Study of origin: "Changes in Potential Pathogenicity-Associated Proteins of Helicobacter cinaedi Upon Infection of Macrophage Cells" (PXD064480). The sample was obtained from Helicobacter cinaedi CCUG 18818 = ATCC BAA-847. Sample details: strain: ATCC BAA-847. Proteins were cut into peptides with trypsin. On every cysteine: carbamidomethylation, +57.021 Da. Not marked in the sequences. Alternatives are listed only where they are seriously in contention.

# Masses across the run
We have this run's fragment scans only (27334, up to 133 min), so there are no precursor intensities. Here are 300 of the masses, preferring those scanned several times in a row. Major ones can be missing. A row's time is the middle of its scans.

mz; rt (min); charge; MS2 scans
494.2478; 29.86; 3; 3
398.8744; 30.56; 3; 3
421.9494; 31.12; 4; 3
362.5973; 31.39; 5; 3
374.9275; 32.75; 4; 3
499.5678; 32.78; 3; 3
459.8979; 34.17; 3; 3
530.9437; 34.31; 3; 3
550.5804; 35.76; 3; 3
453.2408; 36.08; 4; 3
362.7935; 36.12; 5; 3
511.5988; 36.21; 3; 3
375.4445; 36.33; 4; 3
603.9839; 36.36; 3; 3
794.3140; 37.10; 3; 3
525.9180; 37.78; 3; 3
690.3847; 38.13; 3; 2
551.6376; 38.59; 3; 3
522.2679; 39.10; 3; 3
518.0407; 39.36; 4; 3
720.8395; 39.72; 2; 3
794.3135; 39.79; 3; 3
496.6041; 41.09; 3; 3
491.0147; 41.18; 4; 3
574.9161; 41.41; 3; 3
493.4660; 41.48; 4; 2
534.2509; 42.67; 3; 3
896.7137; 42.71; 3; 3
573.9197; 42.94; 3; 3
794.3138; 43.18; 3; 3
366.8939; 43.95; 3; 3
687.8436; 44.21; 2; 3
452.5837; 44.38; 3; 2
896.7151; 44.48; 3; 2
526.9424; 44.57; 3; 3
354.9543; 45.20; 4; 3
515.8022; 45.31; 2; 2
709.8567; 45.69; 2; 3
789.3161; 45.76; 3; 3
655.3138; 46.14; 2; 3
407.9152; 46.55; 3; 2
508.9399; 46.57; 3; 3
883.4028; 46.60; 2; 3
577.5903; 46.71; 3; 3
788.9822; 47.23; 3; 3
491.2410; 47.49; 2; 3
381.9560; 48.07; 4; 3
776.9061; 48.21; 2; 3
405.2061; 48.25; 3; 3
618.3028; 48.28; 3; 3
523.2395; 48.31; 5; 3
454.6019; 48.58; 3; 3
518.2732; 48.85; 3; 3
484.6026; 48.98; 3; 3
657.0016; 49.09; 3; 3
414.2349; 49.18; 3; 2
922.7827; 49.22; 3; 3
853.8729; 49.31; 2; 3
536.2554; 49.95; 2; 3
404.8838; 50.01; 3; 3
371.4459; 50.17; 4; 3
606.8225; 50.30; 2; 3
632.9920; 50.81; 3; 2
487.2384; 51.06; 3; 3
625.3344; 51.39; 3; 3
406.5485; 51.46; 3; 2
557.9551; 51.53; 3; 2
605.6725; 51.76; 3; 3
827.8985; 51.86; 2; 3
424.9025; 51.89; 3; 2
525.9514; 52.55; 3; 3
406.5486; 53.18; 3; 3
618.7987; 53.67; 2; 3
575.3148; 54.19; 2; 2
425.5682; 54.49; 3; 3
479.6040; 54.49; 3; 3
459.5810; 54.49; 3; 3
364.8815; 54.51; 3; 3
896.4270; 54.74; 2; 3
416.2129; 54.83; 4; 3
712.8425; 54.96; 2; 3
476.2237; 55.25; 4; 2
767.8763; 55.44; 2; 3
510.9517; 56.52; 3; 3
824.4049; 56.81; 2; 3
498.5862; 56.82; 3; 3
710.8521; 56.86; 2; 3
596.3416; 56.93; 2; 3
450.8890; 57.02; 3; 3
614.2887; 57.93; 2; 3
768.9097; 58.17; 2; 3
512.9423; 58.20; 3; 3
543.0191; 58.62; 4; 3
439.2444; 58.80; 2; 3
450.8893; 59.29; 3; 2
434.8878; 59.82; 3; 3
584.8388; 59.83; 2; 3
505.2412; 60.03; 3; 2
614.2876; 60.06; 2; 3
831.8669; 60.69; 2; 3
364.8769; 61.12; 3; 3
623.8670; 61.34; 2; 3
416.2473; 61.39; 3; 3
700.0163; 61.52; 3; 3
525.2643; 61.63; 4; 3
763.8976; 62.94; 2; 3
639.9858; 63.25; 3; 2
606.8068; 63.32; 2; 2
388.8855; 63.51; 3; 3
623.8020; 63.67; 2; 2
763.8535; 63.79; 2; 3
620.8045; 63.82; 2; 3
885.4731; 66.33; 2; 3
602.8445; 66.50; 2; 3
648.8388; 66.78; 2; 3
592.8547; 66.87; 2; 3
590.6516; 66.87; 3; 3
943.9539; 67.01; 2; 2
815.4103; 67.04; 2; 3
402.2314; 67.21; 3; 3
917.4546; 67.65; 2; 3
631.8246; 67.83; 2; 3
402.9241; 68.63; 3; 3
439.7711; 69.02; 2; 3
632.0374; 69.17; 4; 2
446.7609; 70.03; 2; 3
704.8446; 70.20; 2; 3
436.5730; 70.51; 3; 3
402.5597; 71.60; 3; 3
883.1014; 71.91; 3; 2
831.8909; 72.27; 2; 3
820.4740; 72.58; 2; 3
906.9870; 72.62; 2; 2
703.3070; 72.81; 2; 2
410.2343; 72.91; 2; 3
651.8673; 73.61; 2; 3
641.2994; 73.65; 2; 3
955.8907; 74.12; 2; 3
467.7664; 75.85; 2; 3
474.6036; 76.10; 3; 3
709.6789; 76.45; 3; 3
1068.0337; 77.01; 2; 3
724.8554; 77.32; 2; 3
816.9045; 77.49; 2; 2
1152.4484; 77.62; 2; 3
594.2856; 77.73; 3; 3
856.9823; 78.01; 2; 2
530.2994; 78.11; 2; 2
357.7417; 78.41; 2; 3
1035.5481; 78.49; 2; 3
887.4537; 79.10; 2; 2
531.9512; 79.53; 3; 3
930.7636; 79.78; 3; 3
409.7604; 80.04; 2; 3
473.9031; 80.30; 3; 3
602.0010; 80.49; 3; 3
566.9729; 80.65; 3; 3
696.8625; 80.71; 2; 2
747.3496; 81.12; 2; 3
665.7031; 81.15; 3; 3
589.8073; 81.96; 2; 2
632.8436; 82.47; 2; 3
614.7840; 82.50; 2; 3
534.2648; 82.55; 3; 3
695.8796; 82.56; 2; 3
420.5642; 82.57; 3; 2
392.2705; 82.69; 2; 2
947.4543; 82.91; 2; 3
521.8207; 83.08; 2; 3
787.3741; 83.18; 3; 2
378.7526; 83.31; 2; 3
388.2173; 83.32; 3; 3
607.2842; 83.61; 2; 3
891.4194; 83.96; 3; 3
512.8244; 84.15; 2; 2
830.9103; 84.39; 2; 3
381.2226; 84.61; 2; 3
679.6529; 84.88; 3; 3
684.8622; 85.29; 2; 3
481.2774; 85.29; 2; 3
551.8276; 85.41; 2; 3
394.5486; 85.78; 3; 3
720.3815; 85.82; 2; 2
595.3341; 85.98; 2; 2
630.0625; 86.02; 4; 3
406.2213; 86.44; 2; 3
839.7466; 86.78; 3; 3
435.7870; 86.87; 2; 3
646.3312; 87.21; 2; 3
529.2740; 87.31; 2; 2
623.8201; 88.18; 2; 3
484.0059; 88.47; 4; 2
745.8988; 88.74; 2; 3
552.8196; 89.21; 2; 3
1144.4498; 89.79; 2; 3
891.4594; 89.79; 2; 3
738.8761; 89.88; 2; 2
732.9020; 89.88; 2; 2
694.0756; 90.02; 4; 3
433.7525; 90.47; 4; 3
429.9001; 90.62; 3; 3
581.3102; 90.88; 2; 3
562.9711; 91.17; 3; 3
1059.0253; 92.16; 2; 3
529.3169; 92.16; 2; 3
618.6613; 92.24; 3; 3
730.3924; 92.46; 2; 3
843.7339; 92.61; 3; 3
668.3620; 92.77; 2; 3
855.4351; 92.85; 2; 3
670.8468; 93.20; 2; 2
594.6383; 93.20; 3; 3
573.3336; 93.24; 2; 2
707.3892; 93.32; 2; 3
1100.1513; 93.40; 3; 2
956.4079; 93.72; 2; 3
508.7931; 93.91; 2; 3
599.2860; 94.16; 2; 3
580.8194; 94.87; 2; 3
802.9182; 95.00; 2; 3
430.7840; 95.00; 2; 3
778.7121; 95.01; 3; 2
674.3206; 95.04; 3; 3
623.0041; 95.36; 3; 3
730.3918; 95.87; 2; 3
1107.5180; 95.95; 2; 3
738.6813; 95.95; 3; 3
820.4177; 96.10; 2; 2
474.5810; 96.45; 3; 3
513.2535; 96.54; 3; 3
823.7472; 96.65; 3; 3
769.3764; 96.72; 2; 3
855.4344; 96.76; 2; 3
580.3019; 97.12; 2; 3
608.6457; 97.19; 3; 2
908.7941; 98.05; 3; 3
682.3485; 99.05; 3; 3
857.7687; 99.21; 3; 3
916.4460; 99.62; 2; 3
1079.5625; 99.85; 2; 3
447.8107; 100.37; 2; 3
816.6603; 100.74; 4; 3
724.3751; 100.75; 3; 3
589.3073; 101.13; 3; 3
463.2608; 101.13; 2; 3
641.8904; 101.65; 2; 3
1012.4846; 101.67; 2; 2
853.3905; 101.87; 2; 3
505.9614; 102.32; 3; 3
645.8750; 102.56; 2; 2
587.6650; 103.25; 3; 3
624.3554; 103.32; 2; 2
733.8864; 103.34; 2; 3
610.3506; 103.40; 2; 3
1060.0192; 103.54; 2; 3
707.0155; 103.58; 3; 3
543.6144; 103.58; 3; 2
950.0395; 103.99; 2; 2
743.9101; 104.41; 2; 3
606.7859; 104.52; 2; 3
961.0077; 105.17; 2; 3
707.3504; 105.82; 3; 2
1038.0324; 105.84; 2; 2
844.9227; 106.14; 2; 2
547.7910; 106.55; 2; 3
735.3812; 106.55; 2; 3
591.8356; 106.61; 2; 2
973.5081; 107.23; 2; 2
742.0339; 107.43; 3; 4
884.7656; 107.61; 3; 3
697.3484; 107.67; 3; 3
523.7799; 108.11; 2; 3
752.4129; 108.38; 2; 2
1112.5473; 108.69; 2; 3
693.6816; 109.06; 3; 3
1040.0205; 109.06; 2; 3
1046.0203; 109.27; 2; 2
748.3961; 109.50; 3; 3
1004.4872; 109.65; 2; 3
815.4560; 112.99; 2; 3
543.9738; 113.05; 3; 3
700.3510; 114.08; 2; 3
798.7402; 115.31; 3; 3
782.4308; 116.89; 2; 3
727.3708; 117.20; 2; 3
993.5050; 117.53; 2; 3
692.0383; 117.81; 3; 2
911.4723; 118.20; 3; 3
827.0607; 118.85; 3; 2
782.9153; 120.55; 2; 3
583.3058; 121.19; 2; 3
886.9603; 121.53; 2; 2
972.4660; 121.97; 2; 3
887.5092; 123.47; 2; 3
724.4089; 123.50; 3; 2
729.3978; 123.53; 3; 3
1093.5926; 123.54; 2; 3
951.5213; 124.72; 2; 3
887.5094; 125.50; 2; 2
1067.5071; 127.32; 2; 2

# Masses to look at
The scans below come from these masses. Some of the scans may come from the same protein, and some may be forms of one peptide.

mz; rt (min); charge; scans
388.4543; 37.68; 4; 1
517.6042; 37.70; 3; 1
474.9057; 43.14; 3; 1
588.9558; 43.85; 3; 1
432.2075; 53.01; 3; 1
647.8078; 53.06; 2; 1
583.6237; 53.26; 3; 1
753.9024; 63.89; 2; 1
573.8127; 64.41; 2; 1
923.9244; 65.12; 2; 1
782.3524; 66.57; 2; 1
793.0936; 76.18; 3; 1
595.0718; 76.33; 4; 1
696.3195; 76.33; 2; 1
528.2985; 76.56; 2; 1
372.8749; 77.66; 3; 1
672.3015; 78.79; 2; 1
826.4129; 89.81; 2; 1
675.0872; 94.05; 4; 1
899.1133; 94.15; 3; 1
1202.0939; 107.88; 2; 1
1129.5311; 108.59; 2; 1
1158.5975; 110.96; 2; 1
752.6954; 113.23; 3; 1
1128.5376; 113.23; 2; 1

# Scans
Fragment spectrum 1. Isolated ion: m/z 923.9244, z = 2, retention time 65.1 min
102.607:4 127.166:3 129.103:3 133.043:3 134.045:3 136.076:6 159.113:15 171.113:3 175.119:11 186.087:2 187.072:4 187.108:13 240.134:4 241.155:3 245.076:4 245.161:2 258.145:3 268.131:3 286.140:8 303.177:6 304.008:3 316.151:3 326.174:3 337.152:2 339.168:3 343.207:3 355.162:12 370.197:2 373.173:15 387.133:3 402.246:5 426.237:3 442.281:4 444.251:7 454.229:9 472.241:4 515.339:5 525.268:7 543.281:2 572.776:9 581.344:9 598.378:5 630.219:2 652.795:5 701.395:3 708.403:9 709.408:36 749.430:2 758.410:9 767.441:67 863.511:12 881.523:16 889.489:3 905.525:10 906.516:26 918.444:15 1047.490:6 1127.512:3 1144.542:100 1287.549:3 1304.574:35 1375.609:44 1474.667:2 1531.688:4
Annotated peaks:
y1+: 175.12
y2+: 303.18
y3+: 402.25
y6+: 701.40
y7+: 758.41
y8+: 918.44
y9+: 1047.49
y10+: 1144.54
y10++: 572.78
y11+: 1304.57
y11++: 652.80
y12+: 1375.61
y13+: 1474.67
y14+: 1531.69
b2+: 187.11
b3+: 316.15
b4+: 373.17
b5+: 472.24
b6+: 543.28
y10-NH3+: 1127.51
y11-NH3+: 1287.55
b4-H2O+: 355.16
b5-H2O+: 454.23
b6-H2O+: 525.27
a2+: 159.11
internal VA: 171.11
internal EG: 187.07
internal VEG-H2O: 268.13
internal VEG: 286.14
internal CPE: 387.13
internal PECGGE: 630.22
immonium C(cam): 133.04
Proposed peptide: SVEGVACPECGGEIVQR (confidence 0.99)

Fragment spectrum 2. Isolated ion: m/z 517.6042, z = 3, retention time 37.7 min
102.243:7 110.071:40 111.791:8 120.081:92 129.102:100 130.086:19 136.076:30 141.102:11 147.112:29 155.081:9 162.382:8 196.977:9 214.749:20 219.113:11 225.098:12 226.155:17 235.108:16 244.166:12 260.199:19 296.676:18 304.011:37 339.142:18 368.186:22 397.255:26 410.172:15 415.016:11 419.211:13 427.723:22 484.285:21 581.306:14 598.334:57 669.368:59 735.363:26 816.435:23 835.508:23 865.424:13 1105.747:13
Annotated peaks:
y1+: 147.11
y2+: 260.20
y3+: 397.26
y4+: 484.29
y5+: 598.33
y6+: 669.37
y7+: 816.44
b2++: 129.10
b6+: 735.36
b6++: 368.19
y1-NH3+: 130.09
y5-NH3+: 581.31
internal FA: 219.11
internal SH: 225.10
internal YA: 235.11
internal NSH: 339.14
immonium H: 110.07
immonium F: 120.08
immonium Y: 136.08
Proposed peptide: KKEYADFANSHLK (confidence 0.99)

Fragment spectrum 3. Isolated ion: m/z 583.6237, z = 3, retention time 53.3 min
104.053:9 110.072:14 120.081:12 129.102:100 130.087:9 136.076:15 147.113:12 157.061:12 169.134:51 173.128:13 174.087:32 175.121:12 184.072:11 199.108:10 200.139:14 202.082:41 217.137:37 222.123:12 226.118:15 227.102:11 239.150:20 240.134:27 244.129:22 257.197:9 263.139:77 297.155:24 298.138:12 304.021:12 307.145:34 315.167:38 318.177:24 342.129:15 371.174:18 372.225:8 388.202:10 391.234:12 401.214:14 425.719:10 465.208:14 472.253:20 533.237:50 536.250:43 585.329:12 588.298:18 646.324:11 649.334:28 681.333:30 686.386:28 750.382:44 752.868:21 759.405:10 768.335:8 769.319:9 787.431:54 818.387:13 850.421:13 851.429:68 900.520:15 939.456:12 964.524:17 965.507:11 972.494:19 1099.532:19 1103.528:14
Annotated peaks:
y1+: 147.11
y2+: 307.15
y4+: 533.24
y5+: 646.32
y6+: 759.41
y13++: 752.87
y14++: 818.39
b10+: 1103.53
y1-H2O+: 129.10
y1-NH3+: 130.09
b4-H2O+: 371.17
a2+: 217.14
immonium M: 104.05
Proposed peptide: IMGSDDKDKLLPECK (confidence 0.99)

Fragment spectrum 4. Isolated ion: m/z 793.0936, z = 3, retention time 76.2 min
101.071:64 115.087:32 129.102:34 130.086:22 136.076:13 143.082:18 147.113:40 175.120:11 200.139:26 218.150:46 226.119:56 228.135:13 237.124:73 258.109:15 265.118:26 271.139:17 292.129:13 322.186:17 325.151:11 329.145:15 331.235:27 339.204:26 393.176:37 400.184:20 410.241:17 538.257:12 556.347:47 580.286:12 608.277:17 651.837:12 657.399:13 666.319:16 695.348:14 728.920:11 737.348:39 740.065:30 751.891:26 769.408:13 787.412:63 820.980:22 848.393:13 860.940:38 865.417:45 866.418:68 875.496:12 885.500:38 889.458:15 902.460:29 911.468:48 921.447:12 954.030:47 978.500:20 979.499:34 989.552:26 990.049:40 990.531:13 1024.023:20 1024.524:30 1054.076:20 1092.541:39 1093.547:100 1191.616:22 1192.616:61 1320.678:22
Annotated peaks:
y1+: 147.11
y2+: 218.15
y3+: 331.24
y5+: 556.35
y6+: 657.40
y8+: 875.50
y13++: 728.92
y15++: 820.98
y16++: 885.50
y17++: 954.03
y18++: 989.55
y19++: 1054.08
b2+: 143.08
b3+: 271.14
b4+: 400.18
b6+: 608.28
b9+: 921.45
b13++: 695.35
b14++: 751.89
b15++: 787.41
b16++: 860.94
b17++: 911.47
b19++: 1024.02
y1-H2O+: 129.10
y1-NH3+: 130.09
y2-H2O+: 200.14
b17-H2O++: 902.46
a2+: 115.09
a6+: 580.29
internal AQE: 329.15
internal PQL: 339.20
internal PQLA: 410.24
immonium Q: 101.07
y18++ iso1: 990.05
b19++ iso1: 1024.52
Proposed peptide: AAQEAHEAIRPTNLAFTPQLAK (confidence 0.99)
Probable second peptide in the scan: TYQVNIQAQSEFR (2+), giving y1+ 175.12, b2+ 265.12, y2+ 322.19, b3+ 393.18, y5+ 666.32, y7+ 865.42, y8+ 978.50, y9+ 1092.54, y10+ 1191.62

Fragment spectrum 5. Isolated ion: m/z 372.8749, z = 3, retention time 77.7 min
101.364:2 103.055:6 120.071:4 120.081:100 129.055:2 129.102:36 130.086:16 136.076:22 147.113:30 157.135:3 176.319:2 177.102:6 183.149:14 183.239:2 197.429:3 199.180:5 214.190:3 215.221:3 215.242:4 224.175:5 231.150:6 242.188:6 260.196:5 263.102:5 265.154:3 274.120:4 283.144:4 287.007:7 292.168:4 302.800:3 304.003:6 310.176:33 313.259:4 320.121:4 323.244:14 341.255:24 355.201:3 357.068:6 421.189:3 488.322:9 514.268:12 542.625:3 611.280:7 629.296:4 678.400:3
Annotated peaks:
y1+: 147.11
y2+: 310.18
y4+: 514.27
y5+: 629.30
b2+: 242.19
b3+: 341.26
b4+: 488.32
y1-H2O+: 129.10
y1-NH3+: 130.09
y2-H2O+: 292.17
y5-H2O+: 611.28
b2-H2O+: 224.18
b3-H2O+: 323.24
a2+: 214.19
a3+: 313.26
internal FD: 263.10
immonium F: 120.08
immonium Y: 136.08
Proposed peptide: KLVFDGFYK (confidence 0.99)

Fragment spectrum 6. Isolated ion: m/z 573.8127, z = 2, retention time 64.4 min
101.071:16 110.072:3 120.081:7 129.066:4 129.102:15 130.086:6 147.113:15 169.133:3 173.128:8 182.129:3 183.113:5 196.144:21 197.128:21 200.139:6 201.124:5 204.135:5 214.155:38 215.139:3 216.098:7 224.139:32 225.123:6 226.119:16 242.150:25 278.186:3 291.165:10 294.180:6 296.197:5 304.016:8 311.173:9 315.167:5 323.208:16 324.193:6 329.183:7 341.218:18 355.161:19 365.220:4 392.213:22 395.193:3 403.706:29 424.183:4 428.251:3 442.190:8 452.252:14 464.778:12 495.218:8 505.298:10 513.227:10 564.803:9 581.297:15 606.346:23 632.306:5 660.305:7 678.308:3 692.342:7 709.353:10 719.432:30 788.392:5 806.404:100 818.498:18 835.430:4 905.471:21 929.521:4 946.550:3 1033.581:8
Annotated peaks:
y1+: 147.11
y2+: 294.18
y3+: 365.22
y4+: 452.25
y5+: 581.30
y6+: 709.35
y7+: 806.40
y7++: 403.71
y8+: 905.47
b2+: 242.15
b3+: 341.22
y1-H2O+: 129.10
y1-NH3+: 130.09
y7-H2O+: 788.39
y7-NH3++: 395.19
b2-H2O+: 224.14
b2-NH3+: 225.12
b3-H2O+: 323.21
b3-NH3+: 324.19
b8-H2O+: 835.43
a1+: 101.07
a2+: 214.16
parent-H2O++: 564.80
internal VP-CO: 169.13
internal VP: 197.13
internal PQ: 226.12
internal PQE: 355.16
internal PQES: 442.19
internal PQESA: 513.23
immonium F: 120.08
Proposed peptide: QLVPQESAFK (confidence 0.99)

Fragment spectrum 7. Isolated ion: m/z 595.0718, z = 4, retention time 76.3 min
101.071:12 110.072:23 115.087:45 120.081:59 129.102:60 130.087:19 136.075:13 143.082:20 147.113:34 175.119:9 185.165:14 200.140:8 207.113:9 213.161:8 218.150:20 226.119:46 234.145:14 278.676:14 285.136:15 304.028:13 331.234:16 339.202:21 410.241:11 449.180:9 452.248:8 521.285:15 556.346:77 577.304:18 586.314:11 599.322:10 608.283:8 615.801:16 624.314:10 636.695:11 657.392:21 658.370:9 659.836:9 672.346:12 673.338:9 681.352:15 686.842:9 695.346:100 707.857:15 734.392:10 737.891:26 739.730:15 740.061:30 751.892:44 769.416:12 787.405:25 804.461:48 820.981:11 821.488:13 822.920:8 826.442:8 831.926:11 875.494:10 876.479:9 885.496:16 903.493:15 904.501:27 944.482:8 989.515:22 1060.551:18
The same neutral mass as scan 4, at another charge and at about the same time. Shared peaks include scan 4's y1+, y2+, y3+, y5+, y6+, y8+, y15++ and y16++.
Annotated peaks:
y1+: 147.11
y2+: 218.15
y3+: 331.23
y5+: 556.35
y5++: 278.68
y6+: 657.39
y7+: 804.46
y8+: 875.49
y15++: 820.98
y16++: 885.50
y21+++: 769.42
b2+: 143.08
b6+: 608.28
b13++: 695.35
b14++: 751.89
b15++: 787.41
y1-H2O+: 129.10
y1-NH3+: 130.09
b13-NH3++: 686.84
a2+: 115.09
internal PQ: 226.12
internal PQL: 339.20
internal PQLA: 410.24
immonium Q: 101.07
immonium H: 110.07
immonium F: 120.08
y15++ iso1: 821.49
Proposed peptide: AAQEAHEAIRPTNLAFTPQLAK (confidence 0.99)
Probable second peptide in the scan: KAYNIFAFSK (2+), giving b2+ 200.14, y2+ 234.15, y4+ 452.25, y5+ 599.32, y7+ 826.44, y8+ 989.52, y9+ 1060.55

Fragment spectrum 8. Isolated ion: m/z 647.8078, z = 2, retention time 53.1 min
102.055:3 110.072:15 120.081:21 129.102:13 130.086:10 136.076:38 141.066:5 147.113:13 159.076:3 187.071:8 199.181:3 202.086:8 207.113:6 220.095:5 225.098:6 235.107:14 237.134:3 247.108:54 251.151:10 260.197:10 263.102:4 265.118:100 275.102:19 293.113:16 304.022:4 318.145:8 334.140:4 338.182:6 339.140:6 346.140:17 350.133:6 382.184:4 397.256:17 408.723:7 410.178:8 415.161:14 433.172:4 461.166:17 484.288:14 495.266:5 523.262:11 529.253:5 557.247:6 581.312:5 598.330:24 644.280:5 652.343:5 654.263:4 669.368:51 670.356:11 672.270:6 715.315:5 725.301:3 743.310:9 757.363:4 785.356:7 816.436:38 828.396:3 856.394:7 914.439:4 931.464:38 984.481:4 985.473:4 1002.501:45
Compared with scan 2, this peptide measures about 256.19 Da lighter. Recurring here: scan 2's y1+, y2+, y3+, y4+, y5+, y6+ and y7+.
Annotated peaks:
y1+: 147.11
y2+: 260.20
y3+: 397.26
y4+: 484.29
y5+: 598.33
y6+: 669.37
y7+: 816.44
y7++: 408.72
y8+: 931.46
y9+: 1002.50
b2+: 293.11
y1-H2O+: 129.10
y1-NH3+: 130.09
y6-NH3+: 652.34
y8-NH3+: 914.44
y9-H2O+: 984.48
y9-NH3+: 985.47
b2-H2O+: 275.10
b3-H2O+: 346.14
b4-H2O+: 461.17
a1+: 102.06
a2+: 265.12
internal AD-CO: 159.08
internal AD: 187.07
internal YA-CO: 207.11
internal SH: 225.10
internal YA: 235.11
internal HL: 251.15
internal DF: 263.10
internal ADF: 334.14
internal SHL: 338.18
internal NSH: 339.14
internal YAD: 350.13
internal ANSH: 410.18
immonium H: 110.07
immonium F: 120.08
immonium Y: 136.08
Proposed peptide: EYADFANSHLK (confidence 0.99)

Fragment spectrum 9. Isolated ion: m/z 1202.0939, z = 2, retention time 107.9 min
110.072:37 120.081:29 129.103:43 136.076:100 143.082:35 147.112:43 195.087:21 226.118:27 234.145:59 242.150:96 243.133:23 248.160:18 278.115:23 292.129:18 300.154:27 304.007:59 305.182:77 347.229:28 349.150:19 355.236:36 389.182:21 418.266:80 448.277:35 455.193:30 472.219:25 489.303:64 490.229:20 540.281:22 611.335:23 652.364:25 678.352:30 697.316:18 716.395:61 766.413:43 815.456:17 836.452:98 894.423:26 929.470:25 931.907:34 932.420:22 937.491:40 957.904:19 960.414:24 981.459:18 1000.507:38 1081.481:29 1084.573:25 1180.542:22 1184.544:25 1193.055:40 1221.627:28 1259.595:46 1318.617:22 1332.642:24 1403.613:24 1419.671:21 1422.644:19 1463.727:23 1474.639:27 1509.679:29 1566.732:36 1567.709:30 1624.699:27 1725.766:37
Annotated peaks:
y1+: 147.11
y2+: 234.15
y3+: 347.23
y4+: 448.28
y5+: 611.34
y7+: 836.45
y8+: 937.49
y9+: 1084.57
y10+: 1221.63
y12+: 1463.73
b4+: 455.19
b6+: 697.32
b11+: 1318.62
b13+: 1566.73
y1-H2O+: 129.10
y11-NH3+: 1332.64
internal SFG: 292.13
internal GIE: 300.15
internal PQY: 389.18
internal TPQY: 490.23
immonium H: 110.07
immonium F: 120.08
immonium Y: 136.08
Proposed peptide: YSFGIEIENQHFTPQYTISK picked at isotope +1 (confidence 0.99)

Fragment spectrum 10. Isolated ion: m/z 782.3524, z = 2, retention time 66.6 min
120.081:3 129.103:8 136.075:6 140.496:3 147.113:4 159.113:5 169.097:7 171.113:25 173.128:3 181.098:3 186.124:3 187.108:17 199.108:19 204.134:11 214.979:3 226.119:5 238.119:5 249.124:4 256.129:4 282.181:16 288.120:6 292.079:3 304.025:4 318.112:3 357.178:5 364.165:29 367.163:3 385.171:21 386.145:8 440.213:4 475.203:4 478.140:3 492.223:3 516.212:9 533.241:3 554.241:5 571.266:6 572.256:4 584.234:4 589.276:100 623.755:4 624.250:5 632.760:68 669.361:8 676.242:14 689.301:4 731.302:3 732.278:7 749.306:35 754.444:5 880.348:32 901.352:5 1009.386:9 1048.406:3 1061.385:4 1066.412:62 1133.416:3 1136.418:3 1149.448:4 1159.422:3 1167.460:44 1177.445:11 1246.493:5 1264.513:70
Annotated peaks:
y1+: 147.11
y2+: 204.13
y3+: 364.17
y4+: 492.22
y5+: 589.28
y6+: 749.31
y7+: 880.35
y8+: 1009.39
y9+: 1066.41
y10+: 1167.46
y10++: 584.23
y11+: 1264.51
y11++: 632.76
y12++: 689.30
b2+: 187.11
y1-H2O+: 129.10
y2-H2O+: 186.12
y6-NH3+: 732.28
y9-H2O+: 1048.41
y10-H2O+: 1149.45
y11-H2O+: 1246.49
y11-H2O++: 623.76
y11-NH3++: 624.25
b2-H2O+: 169.10
b3-H2O+: 282.18
a2+: 159.11
internal PT-CO: 171.11
internal PT-H2O: 181.10
internal PT: 199.11
internal PQ: 226.12
internal PTG-H2O: 238.12
internal PTG: 256.13
internal TGE: 288.12
internal MC: 292.08
internal GEM: 318.11
internal PTGE: 385.17
internal GEMC: 478.14
internal PTGEM: 516.21
internal PTGEMC: 676.24
Proposed peptide: VSIPTGEMCPQCGK (confidence 0.99)

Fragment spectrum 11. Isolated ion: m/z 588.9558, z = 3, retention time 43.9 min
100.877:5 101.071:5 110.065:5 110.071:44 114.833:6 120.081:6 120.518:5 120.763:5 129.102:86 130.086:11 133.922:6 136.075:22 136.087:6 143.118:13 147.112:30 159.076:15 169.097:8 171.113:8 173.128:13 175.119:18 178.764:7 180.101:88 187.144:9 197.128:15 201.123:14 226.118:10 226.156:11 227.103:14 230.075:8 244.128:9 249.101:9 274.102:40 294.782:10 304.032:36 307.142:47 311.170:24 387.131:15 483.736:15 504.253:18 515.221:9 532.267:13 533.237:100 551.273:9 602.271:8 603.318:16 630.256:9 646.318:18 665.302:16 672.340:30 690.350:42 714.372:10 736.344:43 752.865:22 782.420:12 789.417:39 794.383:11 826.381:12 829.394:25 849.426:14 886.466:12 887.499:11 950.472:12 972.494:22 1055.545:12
Relative to scan 3, this peptide measures about 16.00 Da heavier. Recurring here: that scan's y1+, y2+, y4+, y5+ and y13++. Moved by the same mass, divided by the ion's charge: that scan's y14++ to 826.38.
Annotated peaks:
y1+: 147.11
y2+: 307.14
y4+: 533.24
y5+: 646.32
y7+: 887.50
y13++: 752.87
y14++: 826.38
y1-H2O+: 129.10
y1-NH3+: 130.09
y4-H2O+: 515.22
y14-CH4SO++: 794.38
b2-CH4SO+: 197.13
internal PEC: 387.13
Proposed peptide: IM(+15.99)GSDDKDKLLPECK (confidence 0.99)

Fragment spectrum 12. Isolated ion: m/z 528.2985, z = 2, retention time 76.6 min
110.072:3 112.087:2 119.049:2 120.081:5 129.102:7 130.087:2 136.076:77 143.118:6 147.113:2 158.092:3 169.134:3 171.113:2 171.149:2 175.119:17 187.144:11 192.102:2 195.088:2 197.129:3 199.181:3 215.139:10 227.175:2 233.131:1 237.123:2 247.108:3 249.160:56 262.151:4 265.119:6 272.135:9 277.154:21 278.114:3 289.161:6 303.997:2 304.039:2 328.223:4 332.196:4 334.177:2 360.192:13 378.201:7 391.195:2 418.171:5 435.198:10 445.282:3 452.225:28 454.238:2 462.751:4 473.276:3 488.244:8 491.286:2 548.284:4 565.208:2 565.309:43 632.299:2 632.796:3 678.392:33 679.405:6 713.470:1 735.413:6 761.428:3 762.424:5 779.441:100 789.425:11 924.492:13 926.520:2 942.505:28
Annotated peaks:
y1+: 175.12
y2+: 289.16
y3+: 452.23
y4+: 565.31
y5+: 678.39
y6+: 779.44
y7+: 942.51
b2+: 277.15
b3+: 378.20
b4+: 491.29
y1-NH3+: 158.09
y2-NH3+: 272.14
y3-NH3+: 435.20
y4-NH3+: 548.28
y6-H2O+: 761.43
y7-H2O+: 924.49
y7-H2O++: 462.75
b3-H2O+: 360.19
b4-H2O+: 473.28
a2+: 249.16
internal TL-CO: 187.14
internal TL-H2O: 197.13
internal LI-CO: 199.18
internal TL: 215.14
internal LI: 227.18
internal YT-CO: 237.12
internal YT-H2O: 247.11
internal YT: 265.12
internal YN: 278.11
internal TLI: 328.22
internal IYN: 391.20
immonium R-NH3: 112.09
immonium Y: 136.08
Proposed peptide: IYTLIYNR (confidence 0.99)

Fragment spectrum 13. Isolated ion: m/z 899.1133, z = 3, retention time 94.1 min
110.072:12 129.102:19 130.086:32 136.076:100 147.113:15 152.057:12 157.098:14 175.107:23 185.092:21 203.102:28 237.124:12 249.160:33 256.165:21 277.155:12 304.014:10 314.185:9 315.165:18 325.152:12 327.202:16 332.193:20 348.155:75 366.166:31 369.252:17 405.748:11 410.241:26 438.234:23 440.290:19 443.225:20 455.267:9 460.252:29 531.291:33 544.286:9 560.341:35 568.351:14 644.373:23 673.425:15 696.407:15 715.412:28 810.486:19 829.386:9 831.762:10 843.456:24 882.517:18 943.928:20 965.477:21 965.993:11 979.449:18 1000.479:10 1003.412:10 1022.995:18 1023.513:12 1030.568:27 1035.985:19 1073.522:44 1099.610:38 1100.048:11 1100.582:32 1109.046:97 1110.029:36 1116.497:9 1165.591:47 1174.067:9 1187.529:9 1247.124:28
Annotated peaks:
y1+: 147.11
y5+: 560.34
y6+: 673.43
y7+: 810.49
y7++: 405.75
y9+: 1030.57
y15++: 843.46
y17++: 965.48
y18++: 1023.00
y19++: 1073.52
y20++: 1109.05
y21++: 1165.59
y22++: 1247.12
b2+: 203.10
b3+: 366.17
y1-H2O+: 129.10
y1-NH3+: 130.09
y20-H2O++: 1100.05
b2-H2O+: 185.09
b3-H2O+: 348.16
b20-H2O++: 1110.03
a2+: 175.11
internal YI-CO: 249.16
internal YI: 277.16
immonium H: 110.07
immonium Y: 136.08
Proposed peptide: TTYIATDEDREGEAIGYHITQALK (confidence 0.99)

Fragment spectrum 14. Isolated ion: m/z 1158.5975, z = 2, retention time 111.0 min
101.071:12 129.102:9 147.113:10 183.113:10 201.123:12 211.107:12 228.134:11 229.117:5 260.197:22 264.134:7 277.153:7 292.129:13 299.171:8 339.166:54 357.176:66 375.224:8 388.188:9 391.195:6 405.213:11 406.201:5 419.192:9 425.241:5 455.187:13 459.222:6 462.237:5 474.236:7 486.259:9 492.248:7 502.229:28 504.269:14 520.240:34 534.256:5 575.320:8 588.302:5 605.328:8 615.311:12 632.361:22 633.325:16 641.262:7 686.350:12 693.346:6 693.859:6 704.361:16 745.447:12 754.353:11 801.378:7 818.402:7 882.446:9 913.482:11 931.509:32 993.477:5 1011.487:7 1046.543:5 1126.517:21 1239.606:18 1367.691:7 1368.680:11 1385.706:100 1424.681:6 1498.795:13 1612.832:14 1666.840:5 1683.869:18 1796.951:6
Annotated peaks:
y1+: 147.11
y2+: 260.20
y3+: 375.22
y4+: 504.27
y5+: 632.36
y6+: 745.45
y8+: 1046.54
y11+: 1385.71
y12+: 1498.80
y13+: 1612.83
y14+: 1683.87
y15+: 1796.95
b2+: 229.12
b3+: 357.18
b4+: 520.24
b5+: 633.33
b6+: 704.36
b7+: 818.40
y1-H2O+: 129.10
y4-H2O+: 486.26
y11-H2O+: 1367.69
y11-NH3+: 1368.68
b2-H2O+: 211.11
b3-H2O+: 339.17
b4-H2O+: 502.23
b5-H2O+: 615.31
b6-H2O+: 686.35
b7-NH3+: 801.38
b8-H2O+: 913.48
a2+: 201.12
a4+: 492.25
a5+: 605.33
internal VQ: 228.13
internal QY-CO: 264.13
internal YL: 277.15
internal QY: 292.13
internal LAN: 299.17
internal VQY: 391.20
internal QYL: 405.21
internal PQND: 455.19
internal YLAN: 462.24
internal PQNDWL: 754.35
immonium Q: 101.07
Proposed peptide: EVQYLANLPQNDWLKEDIK (confidence 0.99)

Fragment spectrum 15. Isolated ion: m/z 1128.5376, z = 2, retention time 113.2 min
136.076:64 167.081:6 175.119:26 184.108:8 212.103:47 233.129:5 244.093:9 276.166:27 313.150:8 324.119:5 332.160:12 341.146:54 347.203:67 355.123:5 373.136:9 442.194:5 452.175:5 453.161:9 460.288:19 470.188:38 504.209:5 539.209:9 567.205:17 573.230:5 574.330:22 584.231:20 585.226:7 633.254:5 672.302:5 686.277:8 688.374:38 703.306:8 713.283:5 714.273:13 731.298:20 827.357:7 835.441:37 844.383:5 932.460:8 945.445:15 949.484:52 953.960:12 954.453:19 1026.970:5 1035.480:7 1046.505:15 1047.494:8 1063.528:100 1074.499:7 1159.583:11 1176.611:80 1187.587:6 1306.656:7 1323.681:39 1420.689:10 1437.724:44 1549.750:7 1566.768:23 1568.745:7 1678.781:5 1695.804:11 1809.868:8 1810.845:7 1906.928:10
Annotated peaks:
y1+: 175.12
y2+: 276.17
y3+: 347.20
y4+: 460.29
y5+: 574.33
y6+: 688.37
y7+: 835.44
y8+: 949.48
y9+: 1063.53
y10+: 1176.61
y11+: 1323.68
y12+: 1437.72
y13+: 1566.77
y14+: 1695.80
y16++: 953.96
y17++: 1035.48
y8-NH3+: 932.46
y9-NH3+: 1046.51
y10-NH3+: 1159.58
y11-NH3+: 1306.66
y12-NH3+: 1420.69
y13-NH3+: 1549.75
y14-NH3+: 1678.78
y16-NH3++: 945.45
y17-NH3++: 1026.97
b3-H2O+: 332.16
b6-H2O+: 672.30
internal PN-CO: 184.11
internal PN: 212.10
internal NE: 244.09
internal PNE: 341.15
internal NEE-H2O: 355.12
internal NEE: 373.14
internal PNEE: 470.19
internal YPNE: 504.21
internal PNEEN: 584.23
internal PNEENF: 731.30
immonium Y: 136.08
y16++ iso1: 954.45
Proposed peptide: VSYPNEENFLNNFNNIATR (confidence 0.99)

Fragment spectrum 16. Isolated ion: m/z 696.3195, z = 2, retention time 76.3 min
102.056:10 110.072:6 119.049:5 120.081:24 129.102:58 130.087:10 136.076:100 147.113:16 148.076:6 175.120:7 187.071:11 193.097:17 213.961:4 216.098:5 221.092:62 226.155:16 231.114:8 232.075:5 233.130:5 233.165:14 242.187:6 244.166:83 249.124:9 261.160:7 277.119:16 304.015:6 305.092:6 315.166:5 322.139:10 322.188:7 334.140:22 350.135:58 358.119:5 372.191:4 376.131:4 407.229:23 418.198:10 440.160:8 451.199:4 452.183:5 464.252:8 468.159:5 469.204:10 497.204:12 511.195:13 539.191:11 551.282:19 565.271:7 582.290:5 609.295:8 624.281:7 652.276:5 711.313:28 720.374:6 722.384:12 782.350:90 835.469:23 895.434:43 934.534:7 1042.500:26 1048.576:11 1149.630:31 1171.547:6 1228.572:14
Annotated peaks:
y1+: 147.11
y2+: 244.17
y3+: 407.23
y4+: 464.25
y5+: 551.28
y6+: 711.31
y7+: 782.35
y8+: 895.43
y9+: 1042.50
y10+: 1171.55
y11+: 1228.57
b2+: 221.09
b3+: 350.14
b4+: 497.20
y1-H2O+: 129.10
y1-NH3+: 130.09
y2-H2O+: 226.16
a2+: 193.10
a3+: 322.14
internal GE: 187.07
internal AC: 232.08
internal FI-CO: 233.17
internal EF-CO: 249.12
internal FI: 261.16
internal EF: 277.12
internal CSG: 305.09
internal GEF: 334.14
internal ACSG: 376.13
immonium E: 102.06
immonium F: 120.08
immonium Y: 136.08
Proposed peptide: YGEFIACSGYPK (confidence 0.99)
Probable second peptide in the scan: IKTNVLIASEFR (2+), giving y1+ 175.12, b2+ 242.19, y2+ 322.19, y5+ 609.30, y6+ 722.38, y7+ 835.47, y8+ 934.53, y9+ 1048.58, y10+ 1149.63

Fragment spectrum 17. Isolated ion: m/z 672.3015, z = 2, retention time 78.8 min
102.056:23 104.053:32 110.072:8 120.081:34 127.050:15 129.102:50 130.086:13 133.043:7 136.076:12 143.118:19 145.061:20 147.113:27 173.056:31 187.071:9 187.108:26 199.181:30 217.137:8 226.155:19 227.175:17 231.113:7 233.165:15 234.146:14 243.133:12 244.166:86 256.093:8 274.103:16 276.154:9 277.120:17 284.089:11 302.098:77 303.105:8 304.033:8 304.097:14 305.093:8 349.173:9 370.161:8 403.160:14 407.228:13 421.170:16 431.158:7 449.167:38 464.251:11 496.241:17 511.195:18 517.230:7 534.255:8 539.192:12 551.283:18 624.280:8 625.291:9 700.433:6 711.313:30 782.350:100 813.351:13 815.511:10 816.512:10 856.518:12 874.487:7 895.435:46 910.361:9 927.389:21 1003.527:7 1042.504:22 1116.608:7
Annotated peaks:
y1+: 147.11
y2+: 244.17
y3+: 407.23
y4+: 464.25
y5+: 551.28
y6+: 711.31
y7+: 782.35
y8+: 895.44
y9+: 1042.50
b2+: 173.06
b3+: 302.10
b4+: 449.17
y1-H2O+: 129.10
y1-NH3+: 130.09
y2-H2O+: 226.16
y5-NH3+: 534.26
b3-H2O+: 284.09
b4-H2O+: 431.16
a2+: 145.06
a3+: 274.10
a4+: 421.17
internal GE: 187.07
internal EF: 277.12
internal CSG: 305.09
immonium E: 102.06
immonium F: 120.08
immonium C(cam): 133.04
immonium Y: 136.08
Proposed peptide: N(+0.98)GEFIACSGYPK (confidence 0.98)

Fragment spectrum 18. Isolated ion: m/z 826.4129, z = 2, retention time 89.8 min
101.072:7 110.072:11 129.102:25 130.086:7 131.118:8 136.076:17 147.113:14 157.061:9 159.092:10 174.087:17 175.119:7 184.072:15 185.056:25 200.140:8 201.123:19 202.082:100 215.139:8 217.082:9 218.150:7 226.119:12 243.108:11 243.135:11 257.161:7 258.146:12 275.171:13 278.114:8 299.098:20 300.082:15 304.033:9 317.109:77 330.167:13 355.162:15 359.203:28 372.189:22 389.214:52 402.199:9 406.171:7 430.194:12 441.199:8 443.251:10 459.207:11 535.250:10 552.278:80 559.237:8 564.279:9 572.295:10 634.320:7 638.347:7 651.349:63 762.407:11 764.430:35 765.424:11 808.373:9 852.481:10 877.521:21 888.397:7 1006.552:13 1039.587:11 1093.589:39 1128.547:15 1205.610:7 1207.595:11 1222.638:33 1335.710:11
Annotated peaks:
y1+: 147.11
y2+: 275.17
y3+: 389.21
y4+: 552.28
y5+: 651.35
y6+: 764.43
y7+: 877.52
y8+: 1006.55
y9+: 1093.59
y10+: 1222.64
y11+: 1335.71
b2+: 202.08
b3+: 317.11
b4+: 430.19
b5+: 559.24
b8+: 888.40
y1-H2O+: 129.10
y1-NH3+: 130.09
y2-H2O+: 257.16
y2-NH3+: 258.15
y3-NH3+: 372.19
y4-NH3+: 535.25
y5-NH3+: 634.32
y10-NH3+: 1205.61
b2-H2O+: 184.07
b2-NH3+: 185.06
b3-H2O+: 299.10
b3-NH3+: 300.08
a2+: 174.09
a4+: 402.20
internal IE-CO: 215.14
internal ES: 217.08
internal NQ: 243.11
internal IE: 243.14
internal YN: 278.11
internal IES: 330.17
internal YNQ: 406.17
internal SELI: 443.25
internal IESE: 459.21
immonium Q: 101.07
immonium Y: 136.08
Proposed peptide: NSDIESELIVYNQK (confidence 0.99)

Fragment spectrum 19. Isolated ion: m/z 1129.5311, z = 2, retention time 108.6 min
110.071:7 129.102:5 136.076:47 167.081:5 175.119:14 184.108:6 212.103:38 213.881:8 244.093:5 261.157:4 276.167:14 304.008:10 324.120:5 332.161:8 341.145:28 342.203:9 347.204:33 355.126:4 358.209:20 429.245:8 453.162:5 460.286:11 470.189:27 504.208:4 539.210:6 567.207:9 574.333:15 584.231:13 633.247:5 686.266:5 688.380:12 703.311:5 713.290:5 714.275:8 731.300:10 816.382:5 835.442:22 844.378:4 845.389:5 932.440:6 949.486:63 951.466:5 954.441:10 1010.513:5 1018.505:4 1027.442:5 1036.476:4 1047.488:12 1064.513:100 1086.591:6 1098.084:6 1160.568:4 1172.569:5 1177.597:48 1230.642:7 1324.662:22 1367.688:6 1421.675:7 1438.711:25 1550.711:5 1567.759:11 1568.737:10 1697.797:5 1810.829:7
Annotated peaks:
y1+: 175.12
y2+: 276.17
y3+: 347.20
y4+: 460.29
y5+: 574.33
y6+: 688.38
y7+: 835.44
y8+: 949.49
y9+: 1064.51
y10+: 1177.60
y11+: 1324.66
y12+: 1438.71
y13+: 1567.76
y15+: 1810.83
y16++: 954.44
y9-NH3+: 1047.49
y10-NH3+: 1160.57
y12-NH3+: 1421.68
y13-NH3+: 1550.71
b3-H2O+: 332.16
internal PN-CO: 184.11
internal PN: 212.10
internal NE: 244.09
internal PNE: 341.15
internal PNEE: 470.19
internal YPNE: 504.21
internal PNEEN: 584.23
internal PNEENF: 731.30
immonium Y: 136.08
Proposed peptide: VSYPNEENFLN(+0.98)NFNNIATR picked at isotope +1 (confidence 0.85) or other (confidence 0.15)

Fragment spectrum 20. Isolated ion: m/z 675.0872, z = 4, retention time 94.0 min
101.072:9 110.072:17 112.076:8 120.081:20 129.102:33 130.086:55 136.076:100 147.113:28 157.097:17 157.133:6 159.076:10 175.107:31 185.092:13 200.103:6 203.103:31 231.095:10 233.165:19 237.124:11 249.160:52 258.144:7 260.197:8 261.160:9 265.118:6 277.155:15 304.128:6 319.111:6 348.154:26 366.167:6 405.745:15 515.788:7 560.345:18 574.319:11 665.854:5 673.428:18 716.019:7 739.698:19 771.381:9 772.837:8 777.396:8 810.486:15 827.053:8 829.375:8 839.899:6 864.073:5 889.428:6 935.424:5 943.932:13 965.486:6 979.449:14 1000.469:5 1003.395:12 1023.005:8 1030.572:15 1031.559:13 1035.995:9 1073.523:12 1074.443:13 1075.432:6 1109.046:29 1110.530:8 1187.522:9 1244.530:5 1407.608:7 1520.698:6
Annotated peaks:
y1+: 147.11
y2+: 260.20
y5+: 560.35
y6+: 673.43
y7+: 810.49
y7++: 405.75
y9+: 1030.57
y9++: 515.79
y17++: 965.49
y18++: 1023.01
y19++: 1073.52
y19+++: 716.02
y20++: 1109.05
y20+++: 739.70
y21+++: 777.40
b2+: 203.10
b3+: 366.17
y1-H2O+: 129.10
y1-NH3+: 130.09
b2-H2O+: 185.09
b3-H2O+: 348.15
a2+: 175.11
internal QA: 200.10
internal TY-CO: 237.12
internal YI-CO: 249.16
internal TY: 265.12
internal YI: 277.16
immonium Q: 101.07
immonium H: 110.07
immonium Y: 136.08
Proposed peptide: TTYIATDEDREGEAIGYHITQALK picked at isotope +2 (confidence 0.99)

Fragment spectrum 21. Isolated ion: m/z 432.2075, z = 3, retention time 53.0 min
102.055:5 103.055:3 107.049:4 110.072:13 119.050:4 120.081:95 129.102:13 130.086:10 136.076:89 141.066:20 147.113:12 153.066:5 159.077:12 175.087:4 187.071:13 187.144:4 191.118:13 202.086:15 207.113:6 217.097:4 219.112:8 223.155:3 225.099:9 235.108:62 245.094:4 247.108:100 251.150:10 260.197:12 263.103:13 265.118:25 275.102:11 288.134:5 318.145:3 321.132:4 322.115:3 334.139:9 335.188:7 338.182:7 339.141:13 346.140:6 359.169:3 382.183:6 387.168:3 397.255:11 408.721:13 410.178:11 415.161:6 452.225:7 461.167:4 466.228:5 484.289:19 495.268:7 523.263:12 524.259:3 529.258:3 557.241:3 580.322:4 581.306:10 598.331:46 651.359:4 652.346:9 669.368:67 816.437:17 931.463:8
The same neutral mass as scan 8, at another charge and at about the same time. The peaks in common include that scan's y2+, y3+, y4+, y5+, y6+, y7+, y7++ and y8+.
Annotated peaks:
y1+: 147.11
y2+: 260.20
y3+: 397.26
y4+: 484.29
y5+: 598.33
y6+: 669.37
y6++: 335.19
y7+: 816.44
y7++: 408.72
y8+: 931.46
y1-H2O+: 129.10
y1-NH3+: 130.09
y5-H2O+: 580.32
y5-NH3+: 581.31
y6-H2O+: 651.36
y6-NH3+: 652.35
b2-H2O+: 275.10
b3-H2O+: 346.14
b4-H2O+: 461.17
a1+: 102.06
a2+: 265.12
internal AD-CO: 159.08
internal AD: 187.07
internal FA-CO: 191.12
internal YA-CO: 207.11
internal FA: 219.11
internal HL-CO: 223.16
internal SH: 225.10
internal YA: 235.11
internal HL: 251.15
internal DF: 263.10
internal NSH-H2O: 321.13
internal ADF: 334.14
internal SHL: 338.18
internal NSH: 339.14
internal ANSH: 410.18
internal NSHL: 452.23
immonium H: 110.07
immonium F: 120.08
immonium Y: 136.08
Proposed peptide: EYADFANSHLK (confidence 0.99)

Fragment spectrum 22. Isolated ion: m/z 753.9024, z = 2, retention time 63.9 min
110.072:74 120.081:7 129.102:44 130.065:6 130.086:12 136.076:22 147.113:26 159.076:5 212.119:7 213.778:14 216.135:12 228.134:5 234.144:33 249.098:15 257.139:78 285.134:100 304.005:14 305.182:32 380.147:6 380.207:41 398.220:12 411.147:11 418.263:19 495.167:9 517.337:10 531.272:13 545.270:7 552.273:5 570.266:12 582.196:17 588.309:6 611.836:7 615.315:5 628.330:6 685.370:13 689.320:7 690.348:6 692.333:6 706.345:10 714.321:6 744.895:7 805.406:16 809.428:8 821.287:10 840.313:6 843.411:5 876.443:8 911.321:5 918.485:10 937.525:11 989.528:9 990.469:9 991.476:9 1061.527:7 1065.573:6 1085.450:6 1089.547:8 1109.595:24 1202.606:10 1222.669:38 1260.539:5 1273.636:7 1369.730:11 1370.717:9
Annotated peaks:
y1+: 147.11
y2+: 234.14
y3+: 305.18
y4+: 418.26
y5+: 517.34
y7+: 809.43
y8+: 937.53
y10+: 1109.60
y11+: 1222.67
y11++: 611.84
y12+: 1369.73
y12++: 685.37
b2+: 285.13
b3+: 398.22
b5+: 570.27
b8+: 990.47
b9+: 1089.55
b9++: 545.27
b10+: 1202.61
b11+: 1273.64
y1-H2O+: 129.10
y1-NH3+: 130.09
y2-H2O+: 216.14
b3-H2O+: 380.21
b7-H2O+: 843.41
b11-H2O++: 628.33
a2+: 257.14
parent-H2O++: 744.90
internal AS: 159.08
immonium H: 110.07
immonium F: 120.08
immonium Y: 136.08
b8+ iso1: 991.48
Proposed peptide: HFLGDKYEVLASK (confidence 0.99)

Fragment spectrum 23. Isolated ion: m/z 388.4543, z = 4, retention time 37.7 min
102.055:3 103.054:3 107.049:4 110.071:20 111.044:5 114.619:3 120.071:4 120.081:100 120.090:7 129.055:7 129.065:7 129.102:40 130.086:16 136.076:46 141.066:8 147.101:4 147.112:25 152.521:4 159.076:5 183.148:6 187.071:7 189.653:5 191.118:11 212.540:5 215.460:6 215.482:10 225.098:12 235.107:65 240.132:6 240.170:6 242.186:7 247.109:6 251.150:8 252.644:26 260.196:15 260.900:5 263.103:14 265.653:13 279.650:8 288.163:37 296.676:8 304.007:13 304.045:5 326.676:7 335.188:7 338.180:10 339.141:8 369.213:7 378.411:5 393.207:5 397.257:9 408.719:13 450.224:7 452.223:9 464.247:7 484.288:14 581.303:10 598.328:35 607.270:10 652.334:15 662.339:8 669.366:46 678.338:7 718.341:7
Same neutral mass as scan 2, at another charge and at about the same time. The peaks in common include scan 2's b2++, y1+, y2+, y3+, y4+, y5+ and y6+.
Annotated peaks:
y1+: 147.11
y2+: 260.20
y3+: 397.26
y4+: 484.29
y5+: 598.33
y6+: 669.37
y6++: 335.19
y7++: 408.72
b2++: 129.10
y1-NH3+: 130.09
y2-H2O+: 242.19
y5-NH3+: 581.30
y6-NH3+: 652.33
y6-NH3++: 326.68
b2-NH3+: 240.17
b3-NH3+: 369.21
b6-NH3+: 718.34
internal AD-CO: 159.08
internal AD: 187.07
internal SH: 225.10
internal YA: 235.11
internal HL: 251.15
internal DF: 263.10
internal SHL: 338.18
internal NSH: 339.14
internal NSHL: 452.22
immonium E: 102.06
immonium H: 110.07
immonium F: 120.08
immonium Y: 136.08
Proposed peptide: KKEYADFANSHLK (confidence 0.99)

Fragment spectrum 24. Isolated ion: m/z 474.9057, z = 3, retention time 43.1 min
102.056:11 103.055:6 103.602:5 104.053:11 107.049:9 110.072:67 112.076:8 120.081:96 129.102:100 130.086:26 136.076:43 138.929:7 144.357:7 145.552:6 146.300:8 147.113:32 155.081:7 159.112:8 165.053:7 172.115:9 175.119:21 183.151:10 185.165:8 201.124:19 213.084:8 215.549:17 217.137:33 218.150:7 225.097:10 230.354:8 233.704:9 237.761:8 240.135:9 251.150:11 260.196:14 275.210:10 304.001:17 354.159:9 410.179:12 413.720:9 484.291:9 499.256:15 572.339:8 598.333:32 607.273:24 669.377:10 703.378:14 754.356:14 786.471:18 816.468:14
Compared with scan 23, the neutral mass is about 128.09 Da lighter. Recurring here: that scan's y1+, y2+, y4+, y5+ and y6+.
Annotated peaks:
y1+: 147.11
y2+: 260.20
y4+: 484.29
y5+: 598.33
y6+: 669.38
b5+: 607.27
y1-H2O+: 129.10
y1-NH3+: 130.09
b2-H2O+: 240.14
internal SH: 225.10
internal HL: 251.15
internal ANSH: 410.18
immonium E: 102.06
immonium H: 110.07
immonium F: 120.08
immonium Y: 136.08
Proposed peptide: KEYADFANSHLK (confidence 0.99)

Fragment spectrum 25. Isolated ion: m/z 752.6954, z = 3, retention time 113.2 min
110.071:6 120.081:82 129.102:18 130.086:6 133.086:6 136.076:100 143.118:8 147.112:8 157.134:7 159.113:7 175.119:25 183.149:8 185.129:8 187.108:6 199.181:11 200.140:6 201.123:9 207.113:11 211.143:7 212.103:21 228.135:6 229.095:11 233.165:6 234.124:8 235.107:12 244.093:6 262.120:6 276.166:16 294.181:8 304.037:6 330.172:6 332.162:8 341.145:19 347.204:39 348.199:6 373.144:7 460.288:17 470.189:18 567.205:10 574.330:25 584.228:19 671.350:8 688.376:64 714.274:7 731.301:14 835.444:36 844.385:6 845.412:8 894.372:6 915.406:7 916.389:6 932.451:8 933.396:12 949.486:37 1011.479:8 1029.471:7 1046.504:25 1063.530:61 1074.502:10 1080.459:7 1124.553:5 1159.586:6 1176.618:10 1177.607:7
Same neutral mass as scan 15, in a different charge state and at about the same time. Recurring here: that scan's y3+, y4+, y5+, y6+, y7+, y8+, y9+ and y10+.
Annotated peaks:
y1+: 175.12
y2+: 276.17
y3+: 347.20
y4+: 460.29
y5+: 574.33
y6+: 688.38
y7+: 835.44
y8+: 949.49
y9+: 1063.53
y10+: 1176.62
b2+: 187.11
b8+: 933.40
b9+: 1080.46
y6-NH3+: 671.35
y8-NH3+: 932.45
y9-NH3+: 1046.50
y10-NH3+: 1159.59
b3-H2O+: 332.16
a2+: 159.11
internal IA-CO: 157.13
internal IA: 185.13
internal LN-CO: 200.14
internal PN: 212.10
internal LN: 228.14
internal NN: 229.10
internal NF-CO: 234.12
internal NE: 244.09
internal NF: 262.12
internal PNE: 341.15
internal PNEE: 470.19
internal PNEEN: 584.23
internal PNEENF: 731.30
immonium F: 120.08
immonium Y: 136.08
Proposed peptide: VSYPNEENFLNNFNNIATR (confidence 0.99)

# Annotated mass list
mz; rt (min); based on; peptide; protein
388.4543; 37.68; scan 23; KKEYADFANSHLK; DUF262 domain-containing protein (A0AAI8MIL9)
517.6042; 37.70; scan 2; KKEYADFANSHLK; DUF262 domain-containing protein (A0AAI8MIL9)
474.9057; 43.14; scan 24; KEYADFANSHLK; DUF262 domain-containing protein (A0AAI8MIL9)
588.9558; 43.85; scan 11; IM(+15.99)GSDDKDKLLPECK; topA
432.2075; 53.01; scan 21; EYADFANSHLK; DUF262 domain-containing protein (A0AAI8MIL9)
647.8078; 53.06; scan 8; EYADFANSHLK; DUF262 domain-containing protein (A0AAI8MIL9)
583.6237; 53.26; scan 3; IMGSDDKDKLLPECK; topA
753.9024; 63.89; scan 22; HFLGDKYEVLASK; topA
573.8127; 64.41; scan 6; QLVPQESAFK; topA
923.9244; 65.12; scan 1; SVEGVACPECGGEIVQR; topA
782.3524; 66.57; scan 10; VSIPTGEMCPQCGK; topA
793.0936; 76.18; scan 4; AAQEAHEAIRPTNLAFTPQLAK; topA
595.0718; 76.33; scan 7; AAQEAHEAIRPTNLAFTPQLAK; topA
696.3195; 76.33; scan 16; YGEFIACSGYPK; topA
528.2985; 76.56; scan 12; IYTLIYNR; topA
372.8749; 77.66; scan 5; KLVFDGFYK; topA
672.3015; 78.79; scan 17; N(+0.98)GEFIACSGYPK; topA
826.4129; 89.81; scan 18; NSDIESELIVYNQK; topA
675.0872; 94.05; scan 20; TTYIATDEDREGEAIGYHITQALK picked at isotope +2; topA
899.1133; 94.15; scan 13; TTYIATDEDREGEAIGYHITQALK; topA
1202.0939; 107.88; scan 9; YSFGIEIENQHFTPQYTISK picked at isotope +1; topA
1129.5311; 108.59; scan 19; VSYPNEENFLN(+0.98)NFNNIATR picked at isotope +1; DUF262 domain-containing protein (A0AAI8MIL9)
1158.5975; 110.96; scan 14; EVQYLANLPQNDWLKEDIK; DUF262 domain-containing protein (A0AAI8MIL9)
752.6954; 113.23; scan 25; VSYPNEENFLNNFNNIATR; DUF262 domain-containing protein (A0AAI8MIL9)
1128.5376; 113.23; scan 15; VSYPNEENFLNNFNNIATR; DUF262 domain-containing protein (A0AAI8MIL9)

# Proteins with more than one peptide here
- Scans 1, 3, 4, 5, 6, 7, 9, 10, 11, 12, 13, 16, 17, 18, 20 and 22: 13 peptides of DNA topoisomerase 1 (topA, A0AAI8MMP3). These scans cover residues 18-30, 39-58, 76-99, 205-218, 345-366, 376-383, 418-441, 503-512, 574-587, 596-607, 646-657 and 672-688 of its 746 residues.
- Scans 2, 8, 14, 15, 19, 21, 23, 24 and 25: 5 peptides of DUF262 domain-containing protein (HCBAA847_0939, A0AAI8MIL9). These scans cover residues 446-464 and 542-573 of its 591 residues.